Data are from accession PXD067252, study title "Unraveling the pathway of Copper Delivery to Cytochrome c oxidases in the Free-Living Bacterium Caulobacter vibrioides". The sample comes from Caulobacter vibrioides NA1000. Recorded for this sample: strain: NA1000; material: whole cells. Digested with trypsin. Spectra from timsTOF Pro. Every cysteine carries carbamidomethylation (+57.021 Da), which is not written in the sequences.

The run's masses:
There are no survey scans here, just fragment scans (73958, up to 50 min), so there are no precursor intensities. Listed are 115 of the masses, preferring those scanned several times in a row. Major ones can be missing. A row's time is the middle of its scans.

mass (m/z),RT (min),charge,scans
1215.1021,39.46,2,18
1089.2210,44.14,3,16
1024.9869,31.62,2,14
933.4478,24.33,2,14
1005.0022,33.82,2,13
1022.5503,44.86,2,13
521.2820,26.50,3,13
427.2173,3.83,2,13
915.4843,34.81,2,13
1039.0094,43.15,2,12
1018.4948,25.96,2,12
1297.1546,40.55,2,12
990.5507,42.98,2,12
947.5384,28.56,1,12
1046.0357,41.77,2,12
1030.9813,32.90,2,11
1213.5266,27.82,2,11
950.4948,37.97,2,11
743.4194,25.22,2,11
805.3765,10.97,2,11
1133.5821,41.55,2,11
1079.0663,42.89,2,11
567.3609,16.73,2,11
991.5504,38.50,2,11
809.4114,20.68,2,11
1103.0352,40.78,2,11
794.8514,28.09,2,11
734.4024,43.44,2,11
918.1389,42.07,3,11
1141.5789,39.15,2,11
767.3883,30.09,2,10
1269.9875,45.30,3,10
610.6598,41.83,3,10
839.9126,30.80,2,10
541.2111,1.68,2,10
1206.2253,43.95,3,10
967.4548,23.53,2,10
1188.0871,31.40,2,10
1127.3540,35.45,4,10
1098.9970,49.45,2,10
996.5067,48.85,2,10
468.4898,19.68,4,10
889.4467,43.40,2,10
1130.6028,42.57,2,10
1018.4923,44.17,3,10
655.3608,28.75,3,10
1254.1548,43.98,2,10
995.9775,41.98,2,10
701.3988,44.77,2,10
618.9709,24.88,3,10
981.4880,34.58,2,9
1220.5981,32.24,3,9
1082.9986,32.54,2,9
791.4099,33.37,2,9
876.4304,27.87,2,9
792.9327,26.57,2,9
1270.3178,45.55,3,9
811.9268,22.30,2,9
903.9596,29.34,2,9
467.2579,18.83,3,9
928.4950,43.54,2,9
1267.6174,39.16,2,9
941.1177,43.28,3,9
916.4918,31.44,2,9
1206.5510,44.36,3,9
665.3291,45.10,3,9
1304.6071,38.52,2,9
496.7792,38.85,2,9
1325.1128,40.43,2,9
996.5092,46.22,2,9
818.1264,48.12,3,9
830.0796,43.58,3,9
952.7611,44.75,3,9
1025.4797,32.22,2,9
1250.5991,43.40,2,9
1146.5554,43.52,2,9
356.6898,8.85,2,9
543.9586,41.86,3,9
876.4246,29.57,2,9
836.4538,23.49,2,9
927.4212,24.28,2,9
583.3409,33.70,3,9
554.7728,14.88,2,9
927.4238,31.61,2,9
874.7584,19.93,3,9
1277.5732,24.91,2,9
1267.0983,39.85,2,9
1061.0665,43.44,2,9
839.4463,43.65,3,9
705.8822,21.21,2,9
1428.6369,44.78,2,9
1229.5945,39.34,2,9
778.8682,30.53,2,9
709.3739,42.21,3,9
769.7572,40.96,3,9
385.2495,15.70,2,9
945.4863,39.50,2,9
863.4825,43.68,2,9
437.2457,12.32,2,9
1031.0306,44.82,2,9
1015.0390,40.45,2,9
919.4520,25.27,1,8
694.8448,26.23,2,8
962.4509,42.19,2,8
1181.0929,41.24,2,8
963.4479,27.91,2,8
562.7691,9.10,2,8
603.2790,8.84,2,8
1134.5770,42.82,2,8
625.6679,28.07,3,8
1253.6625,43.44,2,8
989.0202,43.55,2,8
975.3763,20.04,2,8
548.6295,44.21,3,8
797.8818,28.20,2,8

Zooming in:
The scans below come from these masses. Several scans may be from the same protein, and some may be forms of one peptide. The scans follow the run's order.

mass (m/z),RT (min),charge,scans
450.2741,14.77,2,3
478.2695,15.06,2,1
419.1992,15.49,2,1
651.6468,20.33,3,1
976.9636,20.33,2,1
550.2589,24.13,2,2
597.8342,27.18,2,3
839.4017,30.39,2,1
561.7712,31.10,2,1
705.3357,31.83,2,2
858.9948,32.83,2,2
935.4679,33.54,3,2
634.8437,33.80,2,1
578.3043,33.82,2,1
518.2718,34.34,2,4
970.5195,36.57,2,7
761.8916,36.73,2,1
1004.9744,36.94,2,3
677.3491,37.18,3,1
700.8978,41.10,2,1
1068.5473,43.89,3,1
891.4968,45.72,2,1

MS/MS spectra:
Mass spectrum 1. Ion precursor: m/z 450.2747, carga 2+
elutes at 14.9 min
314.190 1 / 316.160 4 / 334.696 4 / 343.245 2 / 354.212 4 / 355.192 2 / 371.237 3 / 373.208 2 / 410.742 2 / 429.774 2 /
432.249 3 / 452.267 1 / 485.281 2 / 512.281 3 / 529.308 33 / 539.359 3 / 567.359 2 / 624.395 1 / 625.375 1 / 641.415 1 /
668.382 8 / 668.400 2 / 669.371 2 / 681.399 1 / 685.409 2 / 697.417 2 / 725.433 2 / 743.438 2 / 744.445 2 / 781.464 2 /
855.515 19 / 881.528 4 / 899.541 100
Matches:
1) TLRPVTGR [0.99]
Assigned peaks: 432.25 y4; 529.31 y5; 685.41 y6; 371.24 b3; 567.36 b5; 668.40 b6; 725.43 b7; 316.16 y3-NH3; 512.28 y5-NH3; 668.38 y6-NH3; 334.70 y6-NH3++; 781.46 y7-NH3; 354.21 b3-NH3; 343.25 a3; 899.54 parent

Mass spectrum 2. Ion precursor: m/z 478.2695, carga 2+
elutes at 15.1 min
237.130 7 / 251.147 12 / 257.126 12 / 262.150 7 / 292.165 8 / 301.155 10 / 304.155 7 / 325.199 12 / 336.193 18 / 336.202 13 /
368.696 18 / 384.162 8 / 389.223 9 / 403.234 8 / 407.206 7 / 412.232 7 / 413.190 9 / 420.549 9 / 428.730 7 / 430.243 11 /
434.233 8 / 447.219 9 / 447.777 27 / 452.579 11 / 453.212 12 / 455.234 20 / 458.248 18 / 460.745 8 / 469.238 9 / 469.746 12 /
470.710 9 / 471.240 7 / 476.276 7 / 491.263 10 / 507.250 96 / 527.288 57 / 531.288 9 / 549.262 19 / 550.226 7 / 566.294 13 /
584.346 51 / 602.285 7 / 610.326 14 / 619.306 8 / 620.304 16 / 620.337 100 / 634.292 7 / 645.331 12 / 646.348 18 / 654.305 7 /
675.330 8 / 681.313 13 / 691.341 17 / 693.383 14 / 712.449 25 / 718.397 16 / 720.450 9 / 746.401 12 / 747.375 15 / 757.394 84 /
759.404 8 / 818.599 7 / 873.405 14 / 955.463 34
Matches:
1) VVHIGSTSR [0.99]
Assigned peaks: 262.15 y2; 507.25 y5; 620.34 y6; 757.39 y7; 428.73 y8++; 336.20 b3

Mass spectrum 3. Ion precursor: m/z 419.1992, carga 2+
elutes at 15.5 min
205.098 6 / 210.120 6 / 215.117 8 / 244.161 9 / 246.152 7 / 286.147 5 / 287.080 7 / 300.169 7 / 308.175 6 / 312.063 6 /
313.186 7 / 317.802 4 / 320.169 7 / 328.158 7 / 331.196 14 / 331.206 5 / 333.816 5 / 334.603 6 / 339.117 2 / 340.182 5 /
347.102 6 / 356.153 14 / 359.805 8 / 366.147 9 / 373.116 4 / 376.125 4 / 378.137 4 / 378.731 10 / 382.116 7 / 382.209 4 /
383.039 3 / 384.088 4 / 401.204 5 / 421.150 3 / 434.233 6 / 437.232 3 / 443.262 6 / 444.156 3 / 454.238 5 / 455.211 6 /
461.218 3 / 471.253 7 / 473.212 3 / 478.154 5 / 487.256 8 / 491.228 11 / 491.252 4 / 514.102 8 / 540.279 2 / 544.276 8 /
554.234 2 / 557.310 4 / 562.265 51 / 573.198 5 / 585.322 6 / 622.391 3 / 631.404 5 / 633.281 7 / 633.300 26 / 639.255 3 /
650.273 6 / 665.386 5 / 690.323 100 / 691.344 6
Matches:
1) FGAACSPK [0.99]
Assigned peaks: 331.20 y3; 491.23 y4; 562.27 y5; 633.30 y6; 690.32 y7; 205.10 b2; 313.19 y3-H2O; 473.21 y4-H2O

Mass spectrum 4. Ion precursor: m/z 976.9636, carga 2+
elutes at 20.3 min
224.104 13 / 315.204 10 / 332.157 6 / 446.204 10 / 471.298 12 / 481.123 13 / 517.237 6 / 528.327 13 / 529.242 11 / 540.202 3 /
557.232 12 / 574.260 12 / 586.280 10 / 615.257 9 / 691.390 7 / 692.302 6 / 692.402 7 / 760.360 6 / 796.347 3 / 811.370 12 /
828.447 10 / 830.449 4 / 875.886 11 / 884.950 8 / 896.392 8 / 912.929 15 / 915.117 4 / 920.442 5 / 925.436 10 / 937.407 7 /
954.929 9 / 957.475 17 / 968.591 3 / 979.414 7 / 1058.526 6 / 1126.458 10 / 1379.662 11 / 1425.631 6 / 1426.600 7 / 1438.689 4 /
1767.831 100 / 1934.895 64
Matches:
1) NAPYAGGYTTEHYGRPAK [0.99]
Assigned peaks: 315.20 y3; 471.30 y4; 528.33 y5; 691.39 y6; 828.45 y7; 957.48 y8; 1058.53 y9; 1379.66 y12; 1767.83 y16; 446.20 b4; 517.24 b5; 574.26 b6; 1425.63 b13; 557.23 b6-NH3; 979.41 b10-NH3; 811.37 b15-NH3++; 332.16 int APY

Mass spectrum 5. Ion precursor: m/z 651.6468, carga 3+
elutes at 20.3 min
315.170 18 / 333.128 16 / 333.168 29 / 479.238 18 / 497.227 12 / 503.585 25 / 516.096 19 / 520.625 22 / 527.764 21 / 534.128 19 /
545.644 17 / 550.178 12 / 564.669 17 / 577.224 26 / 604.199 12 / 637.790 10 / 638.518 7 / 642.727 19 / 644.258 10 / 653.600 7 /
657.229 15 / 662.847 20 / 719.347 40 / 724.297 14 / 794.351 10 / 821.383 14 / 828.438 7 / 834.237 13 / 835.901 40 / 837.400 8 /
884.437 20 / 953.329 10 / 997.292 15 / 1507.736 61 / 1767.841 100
Matches:
1) NAPYAGGYTTEHYGRPAK [0.90]
Assigned peaks: 828.44 y7; 1507.74 y14; 835.90 y15++; 1767.84 y16; 884.44 y16++; 794.35 b8

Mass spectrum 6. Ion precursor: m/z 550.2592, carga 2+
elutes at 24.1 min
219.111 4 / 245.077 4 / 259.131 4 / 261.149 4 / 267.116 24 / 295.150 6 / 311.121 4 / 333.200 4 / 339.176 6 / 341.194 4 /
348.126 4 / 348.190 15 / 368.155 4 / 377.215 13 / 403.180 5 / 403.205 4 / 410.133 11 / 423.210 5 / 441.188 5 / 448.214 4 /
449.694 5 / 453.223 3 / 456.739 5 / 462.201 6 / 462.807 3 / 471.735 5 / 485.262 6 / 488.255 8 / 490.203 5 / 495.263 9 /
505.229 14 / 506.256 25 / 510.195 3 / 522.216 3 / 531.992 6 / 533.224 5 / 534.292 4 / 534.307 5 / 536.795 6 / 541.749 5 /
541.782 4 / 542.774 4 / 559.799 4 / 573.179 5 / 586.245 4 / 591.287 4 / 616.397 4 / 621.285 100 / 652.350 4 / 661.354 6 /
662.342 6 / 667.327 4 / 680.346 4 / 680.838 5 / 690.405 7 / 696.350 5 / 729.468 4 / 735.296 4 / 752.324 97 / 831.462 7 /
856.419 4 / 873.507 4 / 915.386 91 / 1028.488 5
Matches:
1) ALYMDETTR [0.99]
Assigned peaks: 377.22 y3; 506.26 y4; 621.29 y5; 752.32 y6; 915.39 y7; 1028.49 y8; 348.19 b3; 488.26 y4-H2O; 735.30 y6-NH3; 368.16 y6-NH3++; 541.75 parent-NH3++; 245.08 int DE

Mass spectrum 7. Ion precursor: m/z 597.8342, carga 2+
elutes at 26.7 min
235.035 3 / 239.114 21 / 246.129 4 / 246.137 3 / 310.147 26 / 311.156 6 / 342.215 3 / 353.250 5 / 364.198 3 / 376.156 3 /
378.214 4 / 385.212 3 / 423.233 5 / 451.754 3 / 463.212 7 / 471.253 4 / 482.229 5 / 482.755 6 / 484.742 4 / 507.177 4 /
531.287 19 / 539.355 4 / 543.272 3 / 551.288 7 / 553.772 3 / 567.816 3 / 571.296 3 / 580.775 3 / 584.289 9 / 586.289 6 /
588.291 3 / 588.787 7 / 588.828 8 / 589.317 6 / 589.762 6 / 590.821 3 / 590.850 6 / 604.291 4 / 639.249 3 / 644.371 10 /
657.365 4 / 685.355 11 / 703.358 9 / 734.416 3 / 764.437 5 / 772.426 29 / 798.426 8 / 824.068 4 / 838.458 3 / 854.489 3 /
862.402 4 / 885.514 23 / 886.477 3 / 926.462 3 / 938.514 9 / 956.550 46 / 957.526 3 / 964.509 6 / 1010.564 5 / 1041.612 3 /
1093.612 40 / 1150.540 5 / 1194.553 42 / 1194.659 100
Matches:
1) THALQIEINR [0.99]
Assigned peaks: 531.29 y4; 644.37 y5; 772.43 y6; 885.51 y7; 956.55 y8; 1093.61 y9; 239.11 b2; 310.15 b3; 423.23 b4; 551.29 b5; 385.21 y3-NH3; 588.83 parent-H2O++; 589.32 parent-NH3++; 1194.66 parent

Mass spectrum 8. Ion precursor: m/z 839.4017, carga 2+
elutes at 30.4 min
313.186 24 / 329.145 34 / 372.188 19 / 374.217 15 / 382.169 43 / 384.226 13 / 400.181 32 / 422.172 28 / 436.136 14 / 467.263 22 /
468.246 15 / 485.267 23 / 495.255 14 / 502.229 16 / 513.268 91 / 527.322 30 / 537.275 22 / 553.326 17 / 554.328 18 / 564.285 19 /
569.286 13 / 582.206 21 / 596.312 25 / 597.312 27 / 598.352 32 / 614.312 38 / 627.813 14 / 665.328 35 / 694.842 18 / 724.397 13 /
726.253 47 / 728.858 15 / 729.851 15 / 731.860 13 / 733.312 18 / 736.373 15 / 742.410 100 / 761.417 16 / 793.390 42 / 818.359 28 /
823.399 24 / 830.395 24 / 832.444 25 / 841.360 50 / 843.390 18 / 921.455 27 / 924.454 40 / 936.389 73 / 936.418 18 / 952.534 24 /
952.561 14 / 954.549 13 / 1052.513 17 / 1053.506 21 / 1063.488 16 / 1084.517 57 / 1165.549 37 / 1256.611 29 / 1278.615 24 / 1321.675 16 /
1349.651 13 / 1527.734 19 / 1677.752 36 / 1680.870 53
Matches: no reliable match

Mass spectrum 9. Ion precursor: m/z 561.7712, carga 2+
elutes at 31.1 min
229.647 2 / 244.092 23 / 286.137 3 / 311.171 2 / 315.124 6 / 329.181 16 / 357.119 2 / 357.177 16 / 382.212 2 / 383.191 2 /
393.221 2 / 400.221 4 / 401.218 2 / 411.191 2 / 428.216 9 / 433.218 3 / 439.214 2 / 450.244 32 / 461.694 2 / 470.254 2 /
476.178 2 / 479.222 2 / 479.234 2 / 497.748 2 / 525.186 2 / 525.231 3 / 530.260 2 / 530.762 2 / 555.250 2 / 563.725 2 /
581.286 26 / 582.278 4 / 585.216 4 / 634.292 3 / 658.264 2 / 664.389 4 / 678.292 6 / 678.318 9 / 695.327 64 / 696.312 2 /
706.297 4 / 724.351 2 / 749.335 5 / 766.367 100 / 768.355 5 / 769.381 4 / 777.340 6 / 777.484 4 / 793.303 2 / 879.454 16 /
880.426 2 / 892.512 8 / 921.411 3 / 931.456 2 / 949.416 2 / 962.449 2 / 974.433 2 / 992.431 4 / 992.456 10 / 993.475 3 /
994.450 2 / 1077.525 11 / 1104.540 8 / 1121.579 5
Matches:
1) AGDIANMGFAR [0.99]
Assigned peaks: 393.22 y3; 450.24 y4; 581.29 y5; 695.33 y6; 766.37 y7; 879.45 y8; 497.75 y9++; 244.09 b3; 357.18 b4; 428.22 b5; 433.22 y4-NH3; 678.29 y6-NH3; 749.34 y7-NH3; 525.23 b6-NH3; 329.18 a4; 400.22 a5; 286.14 int GDI

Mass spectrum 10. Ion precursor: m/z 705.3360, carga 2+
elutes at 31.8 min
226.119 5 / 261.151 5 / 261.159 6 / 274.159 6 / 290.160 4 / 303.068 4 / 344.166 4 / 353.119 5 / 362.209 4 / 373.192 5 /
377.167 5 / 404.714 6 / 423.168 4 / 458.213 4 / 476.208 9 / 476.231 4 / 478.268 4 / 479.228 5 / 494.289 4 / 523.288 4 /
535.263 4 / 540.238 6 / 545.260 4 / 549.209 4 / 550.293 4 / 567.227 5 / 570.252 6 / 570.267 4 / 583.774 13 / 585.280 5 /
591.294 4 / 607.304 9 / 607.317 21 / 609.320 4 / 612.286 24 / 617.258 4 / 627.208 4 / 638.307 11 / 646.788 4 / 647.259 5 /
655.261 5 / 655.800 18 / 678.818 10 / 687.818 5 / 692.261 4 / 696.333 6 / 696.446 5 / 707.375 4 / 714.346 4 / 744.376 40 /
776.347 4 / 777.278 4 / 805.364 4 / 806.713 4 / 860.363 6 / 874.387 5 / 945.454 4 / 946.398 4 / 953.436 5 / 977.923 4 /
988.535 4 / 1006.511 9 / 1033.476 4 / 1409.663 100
Matches:
1) VSGCYVHGLFDR [0.99]
Assigned peaks: 550.29 y4; 607.32 y5; 744.38 y6; 1006.51 y8; 583.77 y9++; 612.29 y10++; 655.80 y11++; 567.23 b5; 860.36 b8; 646.79 y11-H2O++; 226.12 b3-H2O; 549.21 b5-H2O; 696.33 parent-H2O++; 1409.66 parent; 423.17 int CYV

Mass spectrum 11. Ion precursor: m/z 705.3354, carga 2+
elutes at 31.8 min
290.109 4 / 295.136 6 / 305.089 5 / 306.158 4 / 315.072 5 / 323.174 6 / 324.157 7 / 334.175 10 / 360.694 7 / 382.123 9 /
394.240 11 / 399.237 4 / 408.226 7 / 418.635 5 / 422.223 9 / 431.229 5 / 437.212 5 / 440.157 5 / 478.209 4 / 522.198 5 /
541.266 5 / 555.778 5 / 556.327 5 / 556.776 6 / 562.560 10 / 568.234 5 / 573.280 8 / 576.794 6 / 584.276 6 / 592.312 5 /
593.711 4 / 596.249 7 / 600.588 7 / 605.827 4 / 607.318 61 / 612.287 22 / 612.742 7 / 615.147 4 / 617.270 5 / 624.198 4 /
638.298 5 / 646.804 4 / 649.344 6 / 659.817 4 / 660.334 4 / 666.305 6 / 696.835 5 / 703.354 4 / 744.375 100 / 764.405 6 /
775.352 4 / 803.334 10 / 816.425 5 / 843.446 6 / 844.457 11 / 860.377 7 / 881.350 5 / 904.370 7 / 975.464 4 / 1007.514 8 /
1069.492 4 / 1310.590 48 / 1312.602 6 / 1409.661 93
The same precursor as scan 10 and at about the same time. The peaks in common include that scan's b8, y5, y6 and y10++.
Matches:
1) VSGCYVHGLFDR [0.99]
Assigned peaks: 437.21 y3; 607.32 y5; 744.38 y6; 843.45 y7; 422.22 y7++; 612.29 y10++; 1310.59 y11; 860.38 b8; 1409.66 parent; 305.09 int SGC

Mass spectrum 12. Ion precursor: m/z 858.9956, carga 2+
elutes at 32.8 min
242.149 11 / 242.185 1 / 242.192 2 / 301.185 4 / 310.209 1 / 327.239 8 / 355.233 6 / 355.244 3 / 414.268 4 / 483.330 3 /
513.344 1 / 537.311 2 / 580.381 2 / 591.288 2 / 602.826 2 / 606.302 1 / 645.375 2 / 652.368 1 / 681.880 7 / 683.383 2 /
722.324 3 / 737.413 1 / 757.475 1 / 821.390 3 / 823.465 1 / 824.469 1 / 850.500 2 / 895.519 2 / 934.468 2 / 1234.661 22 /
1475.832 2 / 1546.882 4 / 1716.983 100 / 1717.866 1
Matches:
1) AVALKPGADHIMVIGPK [0.99]
Assigned peaks: 301.19 y3; 414.27 y4; 513.34 y5; 757.48 y7; 1234.66 y12; 681.88 y13++; 1475.83 y14; 1546.88 y15; 242.15 b3; 355.23 b4; 483.33 b5; 580.38 b6; 823.47 b9; 537.31 b11++; 602.83 b12++; 652.37 b13++; 737.41 b15++; 327.24 a4; 1716.98 parent; 591.29 int PGADHI; 824.47 b9 isotope

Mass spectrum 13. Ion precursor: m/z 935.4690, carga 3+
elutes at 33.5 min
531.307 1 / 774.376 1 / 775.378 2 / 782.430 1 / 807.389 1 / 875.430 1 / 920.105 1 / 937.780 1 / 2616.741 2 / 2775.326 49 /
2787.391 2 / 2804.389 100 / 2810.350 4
Matches:
1) GFAVRPFKPQNMSNNAAVTADGGEIGR [0.60]
Assigned peaks: 774.38 y8; 875.43 y9; 531.31 b5; 2804.39 parent

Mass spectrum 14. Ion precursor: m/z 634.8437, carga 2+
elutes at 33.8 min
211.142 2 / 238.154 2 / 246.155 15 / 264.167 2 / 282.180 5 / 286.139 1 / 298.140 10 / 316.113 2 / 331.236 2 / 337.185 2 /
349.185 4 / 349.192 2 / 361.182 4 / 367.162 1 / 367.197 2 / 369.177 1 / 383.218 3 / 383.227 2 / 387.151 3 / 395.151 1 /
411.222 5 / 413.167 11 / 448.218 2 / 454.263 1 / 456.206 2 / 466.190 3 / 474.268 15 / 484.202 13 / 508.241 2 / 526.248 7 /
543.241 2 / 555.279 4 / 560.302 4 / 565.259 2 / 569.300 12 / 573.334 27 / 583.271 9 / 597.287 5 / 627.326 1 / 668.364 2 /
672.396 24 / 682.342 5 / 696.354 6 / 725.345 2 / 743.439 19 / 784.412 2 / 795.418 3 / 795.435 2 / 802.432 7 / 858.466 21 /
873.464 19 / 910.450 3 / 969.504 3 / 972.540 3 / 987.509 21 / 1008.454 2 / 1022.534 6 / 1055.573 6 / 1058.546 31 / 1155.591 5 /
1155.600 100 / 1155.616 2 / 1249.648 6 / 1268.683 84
Matches:
1) LPAEDAVVLDAR [0.99]
Assigned peaks: 246.16 y2; 361.18 y3; 474.27 y4; 573.33 y5; 672.40 y6; 743.44 y7; 858.47 y8; 987.51 y9; 1058.55 y10; 1155.60 y11; 211.14 b2; 282.18 b3; 411.22 b4; 526.25 b5; 597.29 b6; 696.35 b7; 795.42 b8; 969.50 y9-H2O; 569.30 y11-H2O++; 264.17 b3-H2O; 508.24 b5-H2O; 383.23 a4; 668.36 a7; 1268.68 parent; 286.14 int DAV; 298.14 int PAE; 316.11 int AED; 387.15 int AEDA; 413.17 int PAED; 484.20 int PAEDA; 583.27 int PAEDAV

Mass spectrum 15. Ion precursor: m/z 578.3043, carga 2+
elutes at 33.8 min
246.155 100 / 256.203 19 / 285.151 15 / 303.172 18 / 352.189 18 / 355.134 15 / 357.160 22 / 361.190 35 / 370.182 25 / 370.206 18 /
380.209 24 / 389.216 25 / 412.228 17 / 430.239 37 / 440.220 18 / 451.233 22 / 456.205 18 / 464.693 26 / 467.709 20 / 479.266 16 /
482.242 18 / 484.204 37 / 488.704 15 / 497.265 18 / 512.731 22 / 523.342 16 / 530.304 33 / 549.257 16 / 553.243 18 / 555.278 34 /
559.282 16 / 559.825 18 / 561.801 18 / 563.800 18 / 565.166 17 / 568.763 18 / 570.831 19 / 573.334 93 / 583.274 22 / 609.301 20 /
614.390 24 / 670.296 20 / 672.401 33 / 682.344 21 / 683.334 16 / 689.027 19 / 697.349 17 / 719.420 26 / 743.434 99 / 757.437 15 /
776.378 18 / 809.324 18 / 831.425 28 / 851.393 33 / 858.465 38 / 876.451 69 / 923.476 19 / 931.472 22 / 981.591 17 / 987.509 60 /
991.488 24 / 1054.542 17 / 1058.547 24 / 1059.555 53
Against scan 14, this peptide measures about 113.08 Da lighter. Shared peaks include that scan's y2, y5, y6, y7, y8, y9 and y10. Moved by the same mass: scan 14's b6 to 484.20 (b5 here), b7 to 583.27 (b6 here), b8 to 682.34 (b7 here).
Matches:
1) PAEDAVVLDAR [0.99]
Assigned peaks: 246.16 y2; 573.33 y5; 672.40 y6; 743.43 y7; 858.47 y8; 987.51 y9; 1058.55 y10; 484.20 b5; 583.27 b6; 682.34 b7; 456.21 a5; 555.28 a6

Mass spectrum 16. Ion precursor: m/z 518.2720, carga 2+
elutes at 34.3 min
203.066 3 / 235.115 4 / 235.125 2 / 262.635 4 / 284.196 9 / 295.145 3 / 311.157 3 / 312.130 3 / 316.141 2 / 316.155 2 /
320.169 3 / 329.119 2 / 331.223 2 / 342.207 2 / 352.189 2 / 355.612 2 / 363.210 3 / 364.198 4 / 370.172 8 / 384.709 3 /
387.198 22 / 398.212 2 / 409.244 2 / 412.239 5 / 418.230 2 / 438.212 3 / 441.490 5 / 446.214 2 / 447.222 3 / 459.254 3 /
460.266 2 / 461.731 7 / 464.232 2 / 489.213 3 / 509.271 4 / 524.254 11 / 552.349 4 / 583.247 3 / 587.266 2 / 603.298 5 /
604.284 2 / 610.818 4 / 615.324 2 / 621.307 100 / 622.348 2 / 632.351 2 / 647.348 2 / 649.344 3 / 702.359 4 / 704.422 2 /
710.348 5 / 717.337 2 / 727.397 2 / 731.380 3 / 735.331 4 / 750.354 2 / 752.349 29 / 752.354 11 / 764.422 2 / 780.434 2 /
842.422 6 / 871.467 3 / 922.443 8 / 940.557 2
Matches: unknown

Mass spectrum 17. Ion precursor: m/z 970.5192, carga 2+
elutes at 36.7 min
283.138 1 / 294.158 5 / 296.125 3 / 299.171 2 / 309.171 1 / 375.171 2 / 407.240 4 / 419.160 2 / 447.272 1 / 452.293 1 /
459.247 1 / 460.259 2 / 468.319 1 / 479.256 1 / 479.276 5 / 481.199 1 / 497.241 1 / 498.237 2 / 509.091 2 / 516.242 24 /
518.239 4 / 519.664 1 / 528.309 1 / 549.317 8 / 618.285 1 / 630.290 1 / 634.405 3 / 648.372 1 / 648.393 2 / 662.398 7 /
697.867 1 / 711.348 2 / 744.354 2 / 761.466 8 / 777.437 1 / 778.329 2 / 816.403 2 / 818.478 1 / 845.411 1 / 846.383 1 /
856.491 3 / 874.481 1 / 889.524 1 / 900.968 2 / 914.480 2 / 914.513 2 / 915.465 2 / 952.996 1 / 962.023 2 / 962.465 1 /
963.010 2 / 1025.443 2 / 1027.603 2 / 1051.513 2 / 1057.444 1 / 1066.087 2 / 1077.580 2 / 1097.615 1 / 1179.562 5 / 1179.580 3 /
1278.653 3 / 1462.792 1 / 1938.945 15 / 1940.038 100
Matches:
1) GHVIAALVGAHAVLDPEDR [0.99]
Assigned peaks: 516.24 y4; 744.35 y6; 1051.51 y9; 1179.58 y11; 1278.65 y12; 1462.79 y14; 294.16 b3; 407.24 b4; 549.32 b6; 662.40 b7; 761.47 b8; 818.48 b9; 889.52 b10; 1097.62 b12; 498.24 y4-H2O; 460.26 b5-H2O; 634.41 a7; 962.02 parent-NH3++; 1940.04 parent

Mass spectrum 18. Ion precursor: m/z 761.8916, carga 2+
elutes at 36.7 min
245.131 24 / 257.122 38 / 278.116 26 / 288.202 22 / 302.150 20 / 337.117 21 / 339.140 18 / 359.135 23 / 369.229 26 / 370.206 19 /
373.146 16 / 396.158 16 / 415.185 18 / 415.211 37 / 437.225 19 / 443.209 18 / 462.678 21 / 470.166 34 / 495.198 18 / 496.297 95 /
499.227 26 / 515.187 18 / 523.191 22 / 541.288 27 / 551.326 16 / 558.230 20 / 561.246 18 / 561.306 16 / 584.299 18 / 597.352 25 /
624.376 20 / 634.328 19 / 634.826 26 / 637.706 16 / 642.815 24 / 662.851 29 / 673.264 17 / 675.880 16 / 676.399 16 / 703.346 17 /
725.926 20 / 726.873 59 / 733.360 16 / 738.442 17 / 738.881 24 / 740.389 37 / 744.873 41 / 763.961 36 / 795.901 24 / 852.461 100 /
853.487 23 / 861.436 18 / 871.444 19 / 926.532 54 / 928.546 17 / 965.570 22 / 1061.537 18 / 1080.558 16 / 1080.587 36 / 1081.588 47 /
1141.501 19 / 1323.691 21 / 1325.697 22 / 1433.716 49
Matches:
1) AQGWDIDLQAHLR [0.99]
Assigned peaks: 288.20 y2; 496.30 y4; 369.23 y6++; 852.46 y7; 965.57 y8; 1080.59 y9; 1323.69 y11; 257.12 b3; 443.21 b4; 558.23 b5; 1433.72 y12-H2O; 415.21 a4; 359.14 int GWD; 1081.59 y9 isotope

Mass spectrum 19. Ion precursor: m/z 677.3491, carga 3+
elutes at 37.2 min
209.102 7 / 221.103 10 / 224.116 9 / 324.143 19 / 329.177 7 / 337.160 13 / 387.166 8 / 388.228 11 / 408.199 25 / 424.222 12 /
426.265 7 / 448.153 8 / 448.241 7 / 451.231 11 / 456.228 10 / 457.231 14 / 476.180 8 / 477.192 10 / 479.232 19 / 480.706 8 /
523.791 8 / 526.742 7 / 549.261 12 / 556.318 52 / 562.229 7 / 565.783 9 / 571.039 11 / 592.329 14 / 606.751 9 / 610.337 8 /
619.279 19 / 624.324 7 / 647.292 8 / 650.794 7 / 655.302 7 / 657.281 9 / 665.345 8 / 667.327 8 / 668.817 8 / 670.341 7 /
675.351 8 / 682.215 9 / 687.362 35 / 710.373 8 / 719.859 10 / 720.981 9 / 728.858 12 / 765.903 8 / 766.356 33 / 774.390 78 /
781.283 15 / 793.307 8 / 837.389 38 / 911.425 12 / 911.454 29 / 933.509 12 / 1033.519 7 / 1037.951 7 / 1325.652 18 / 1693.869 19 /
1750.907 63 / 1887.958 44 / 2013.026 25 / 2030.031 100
Matches:
1) AAHGAAILIDWHSMPAAAAR [0.99]
Assigned peaks: 388.23 y4; 556.32 y6; 687.36 y7; 774.39 y8; 911.45 y9; 456.23 y9++; 549.26 y10++; 1325.65 y12; 719.86 y13++; 1693.87 y16; 1750.91 y17; 1887.96 y18; 337.16 b4; 408.20 b5; 479.23 b6; 592.33 b7; 933.51 b10; 670.34 y7-NH3; 728.86 b14-H2O++; 2030.03 parent; 209.10 int AH; 324.14 int WH; 387.17 int SMPA

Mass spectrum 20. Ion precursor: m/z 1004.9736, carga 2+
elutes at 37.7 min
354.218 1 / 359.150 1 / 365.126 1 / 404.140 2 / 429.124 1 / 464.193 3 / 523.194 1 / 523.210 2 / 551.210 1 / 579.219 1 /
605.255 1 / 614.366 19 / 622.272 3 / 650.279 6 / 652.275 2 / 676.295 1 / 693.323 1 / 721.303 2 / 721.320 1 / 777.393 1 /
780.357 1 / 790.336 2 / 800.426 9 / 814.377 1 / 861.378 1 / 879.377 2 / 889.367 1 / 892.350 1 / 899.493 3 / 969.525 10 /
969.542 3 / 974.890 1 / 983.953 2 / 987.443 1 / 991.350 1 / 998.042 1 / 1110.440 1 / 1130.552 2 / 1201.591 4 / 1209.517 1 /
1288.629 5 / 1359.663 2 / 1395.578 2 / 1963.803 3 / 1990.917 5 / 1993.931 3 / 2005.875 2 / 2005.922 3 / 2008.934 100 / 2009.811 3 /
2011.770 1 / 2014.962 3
Matches:
1) WGCFVASACAVGEPQTLR [0.99]
Assigned peaks: 614.37 y5; 800.43 y7; 899.49 y8; 1130.55 y10; 1201.59 y11; 1288.63 y12; 1359.66 y13; 404.14 b3; 551.21 b4; 650.28 b5; 721.32 b6; 879.38 b8; 1110.44 b10; 1209.52 b11; 1395.58 b13; 790.34 b7-H2O; 861.38 b8-H2O; 523.21 a4; 2008.93 parent; 365.13 int GCF; 464.19 int GCFV

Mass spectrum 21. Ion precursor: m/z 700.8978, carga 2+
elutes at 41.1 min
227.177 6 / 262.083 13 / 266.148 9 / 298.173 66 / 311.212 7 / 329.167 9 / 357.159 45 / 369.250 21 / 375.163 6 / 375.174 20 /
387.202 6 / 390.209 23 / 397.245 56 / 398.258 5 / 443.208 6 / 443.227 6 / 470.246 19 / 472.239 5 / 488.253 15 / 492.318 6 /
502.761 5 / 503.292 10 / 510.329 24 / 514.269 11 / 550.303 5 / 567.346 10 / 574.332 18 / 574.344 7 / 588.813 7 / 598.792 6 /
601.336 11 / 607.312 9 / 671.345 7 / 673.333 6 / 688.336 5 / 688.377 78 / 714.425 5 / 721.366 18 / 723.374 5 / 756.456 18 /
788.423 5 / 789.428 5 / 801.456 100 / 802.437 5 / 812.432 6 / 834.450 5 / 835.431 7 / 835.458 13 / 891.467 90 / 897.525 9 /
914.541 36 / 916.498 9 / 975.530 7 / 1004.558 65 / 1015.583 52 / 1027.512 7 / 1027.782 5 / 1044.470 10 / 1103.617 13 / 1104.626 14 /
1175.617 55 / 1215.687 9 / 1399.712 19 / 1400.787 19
Matches:
1) SPLVLGLNGEFVR [0.99]
Assigned peaks: 550.30 y4; 607.31 y5; 721.37 y6; 834.45 y7; 891.47 y8; 1004.56 y9; 1103.62 y10; 298.17 b3; 397.25 b4; 510.33 b5; 567.35 b6; 492.32 b5-H2O; 369.25 a4; 1400.79 parent; 1104.63 y10 isotope
Probably mixed in: ILCTLINALQSR (2+, m/z 701.40): 227.18 b2; 390.21 y3; 488.25 b4; 503.29 y4; 574.33 y5; 601.34 b5; 688.38 y6; 714.43 b6; 801.46 y7; 914.54 y8; 1175.62 y10

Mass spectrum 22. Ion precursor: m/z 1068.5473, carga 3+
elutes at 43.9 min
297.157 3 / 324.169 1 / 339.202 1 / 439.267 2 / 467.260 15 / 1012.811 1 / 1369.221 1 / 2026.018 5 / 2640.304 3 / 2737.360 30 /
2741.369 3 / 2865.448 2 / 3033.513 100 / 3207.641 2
Matches:
1) AVPAGAPPPTALVFASPHSGDLYPEDMVAAVR [0.60]
Assigned peaks: 2640.30 y25; 2737.36 y26; 3033.51 y30; 339.20 b4; 467.26 b6; 439.27 a6; 297.16 int PAGA

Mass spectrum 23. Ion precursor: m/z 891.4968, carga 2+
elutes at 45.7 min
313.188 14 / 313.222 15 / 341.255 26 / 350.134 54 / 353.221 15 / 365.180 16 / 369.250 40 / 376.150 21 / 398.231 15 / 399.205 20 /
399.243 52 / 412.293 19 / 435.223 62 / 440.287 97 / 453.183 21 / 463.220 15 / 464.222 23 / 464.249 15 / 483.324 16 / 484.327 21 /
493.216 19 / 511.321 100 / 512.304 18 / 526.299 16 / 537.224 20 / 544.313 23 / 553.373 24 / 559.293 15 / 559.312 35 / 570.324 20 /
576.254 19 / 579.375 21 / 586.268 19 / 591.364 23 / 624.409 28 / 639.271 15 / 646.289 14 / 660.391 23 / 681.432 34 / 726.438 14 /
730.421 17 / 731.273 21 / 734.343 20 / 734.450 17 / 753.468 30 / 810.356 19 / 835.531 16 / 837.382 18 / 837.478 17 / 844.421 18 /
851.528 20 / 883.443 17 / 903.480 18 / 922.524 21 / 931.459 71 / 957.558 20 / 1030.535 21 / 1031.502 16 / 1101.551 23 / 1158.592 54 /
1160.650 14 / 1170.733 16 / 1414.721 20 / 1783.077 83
Matches:
1) AALLAALGAVSDAVNQAAR [0.99]
Assigned peaks: 559.29 y5; 844.42 y8; 931.46 y9; 1030.54 y10; 1101.55 y11; 1158.59 y12; 369.25 b4; 440.29 b5; 511.32 b6; 624.41 b7; 681.43 b8; 851.53 b10; 734.45 b9-H2O; 341.26 a4; 412.29 a5; 313.19 int AALG

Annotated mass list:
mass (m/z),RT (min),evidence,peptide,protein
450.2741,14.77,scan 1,TLRPVTGR,cobQ
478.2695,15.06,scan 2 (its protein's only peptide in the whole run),VVHIGSTSR,GT2 family glycosyltransferase (A0A0H3CBA3) (rests on one peptide)
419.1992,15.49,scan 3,FGAACSPK,N-formylglutamate deformylase (A0A0H3C4L3)
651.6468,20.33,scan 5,NAPYAGGYTTEHYGRPAK,N-formylglutamate deformylase (A0A0H3C4L3)
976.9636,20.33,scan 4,NAPYAGGYTTEHYGRPAK,N-formylglutamate deformylase (A0A0H3C4L3)
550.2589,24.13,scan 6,ALYMDETTR,N-formylglutamate deformylase (A0A0H3C4L3)
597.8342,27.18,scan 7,THALQIEINR,N-formylglutamate deformylase (A0A0H3C4L3)
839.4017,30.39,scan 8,unassigned,-
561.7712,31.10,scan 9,AGDIANMGFAR,a variant or close relative of cobQ
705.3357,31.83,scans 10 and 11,VSGCYVHGLFDR,a variant or close relative of cobQ
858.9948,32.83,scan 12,AVALKPGADHIMVIGPK,Copper(I)-binding protein (A0A0H3CFF5)
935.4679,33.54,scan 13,GFAVRPFKPQNMSNNAAVTADGGEIGR (uncertain),"cobQ, if the peptide is right"
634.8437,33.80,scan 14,LPAEDAVVLDAR,cobQ
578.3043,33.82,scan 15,PAEDAVVLDAR,cobQ
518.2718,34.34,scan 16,unassigned,-
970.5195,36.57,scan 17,GHVIAALVGAHAVLDPEDR,cobQ
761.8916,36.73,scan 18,AQGWDIDLQAHLR,a variant or close relative of cobQ
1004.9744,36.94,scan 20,WGCFVASACAVGEPQTLR,ahpD
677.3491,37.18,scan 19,AAHGAAILIDWHSMPAAAAR,N-formylglutamate deformylase (A0A0H3C4L3)
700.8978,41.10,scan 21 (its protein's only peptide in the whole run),SPLVLGLNGEFVR,CAAX amino terminal protease family (A0A0H3CB38) (rests on one peptide)
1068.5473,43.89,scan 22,AVPAGAPPPTALVFASPHSGDLYPEDMVAAVR (uncertain),"N-formylglutamate deformylase (A0A0H3C4L3), if the peptide is right"
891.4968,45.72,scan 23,AALLAALGAVSDAVNQAAR,cobQ

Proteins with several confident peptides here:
- Scans 1, 9, 10, 11, 14, 15, 17, 18 and 23: 8 peptides of Cobyric acid synthase (cobQ, A0A0H3C8A6) or of its close relatives. Scan 13 may belong here too.
- Scans 3, 4, 5, 6, 7 and 19: 5 peptides of N-formylglutamate deformylase (CCNA_00780, A0A0H3C4L3). These scans cover residues 179-198, 216-223, 242-259 and 261-279 of its 308 residues. Scan 22 may belong here too.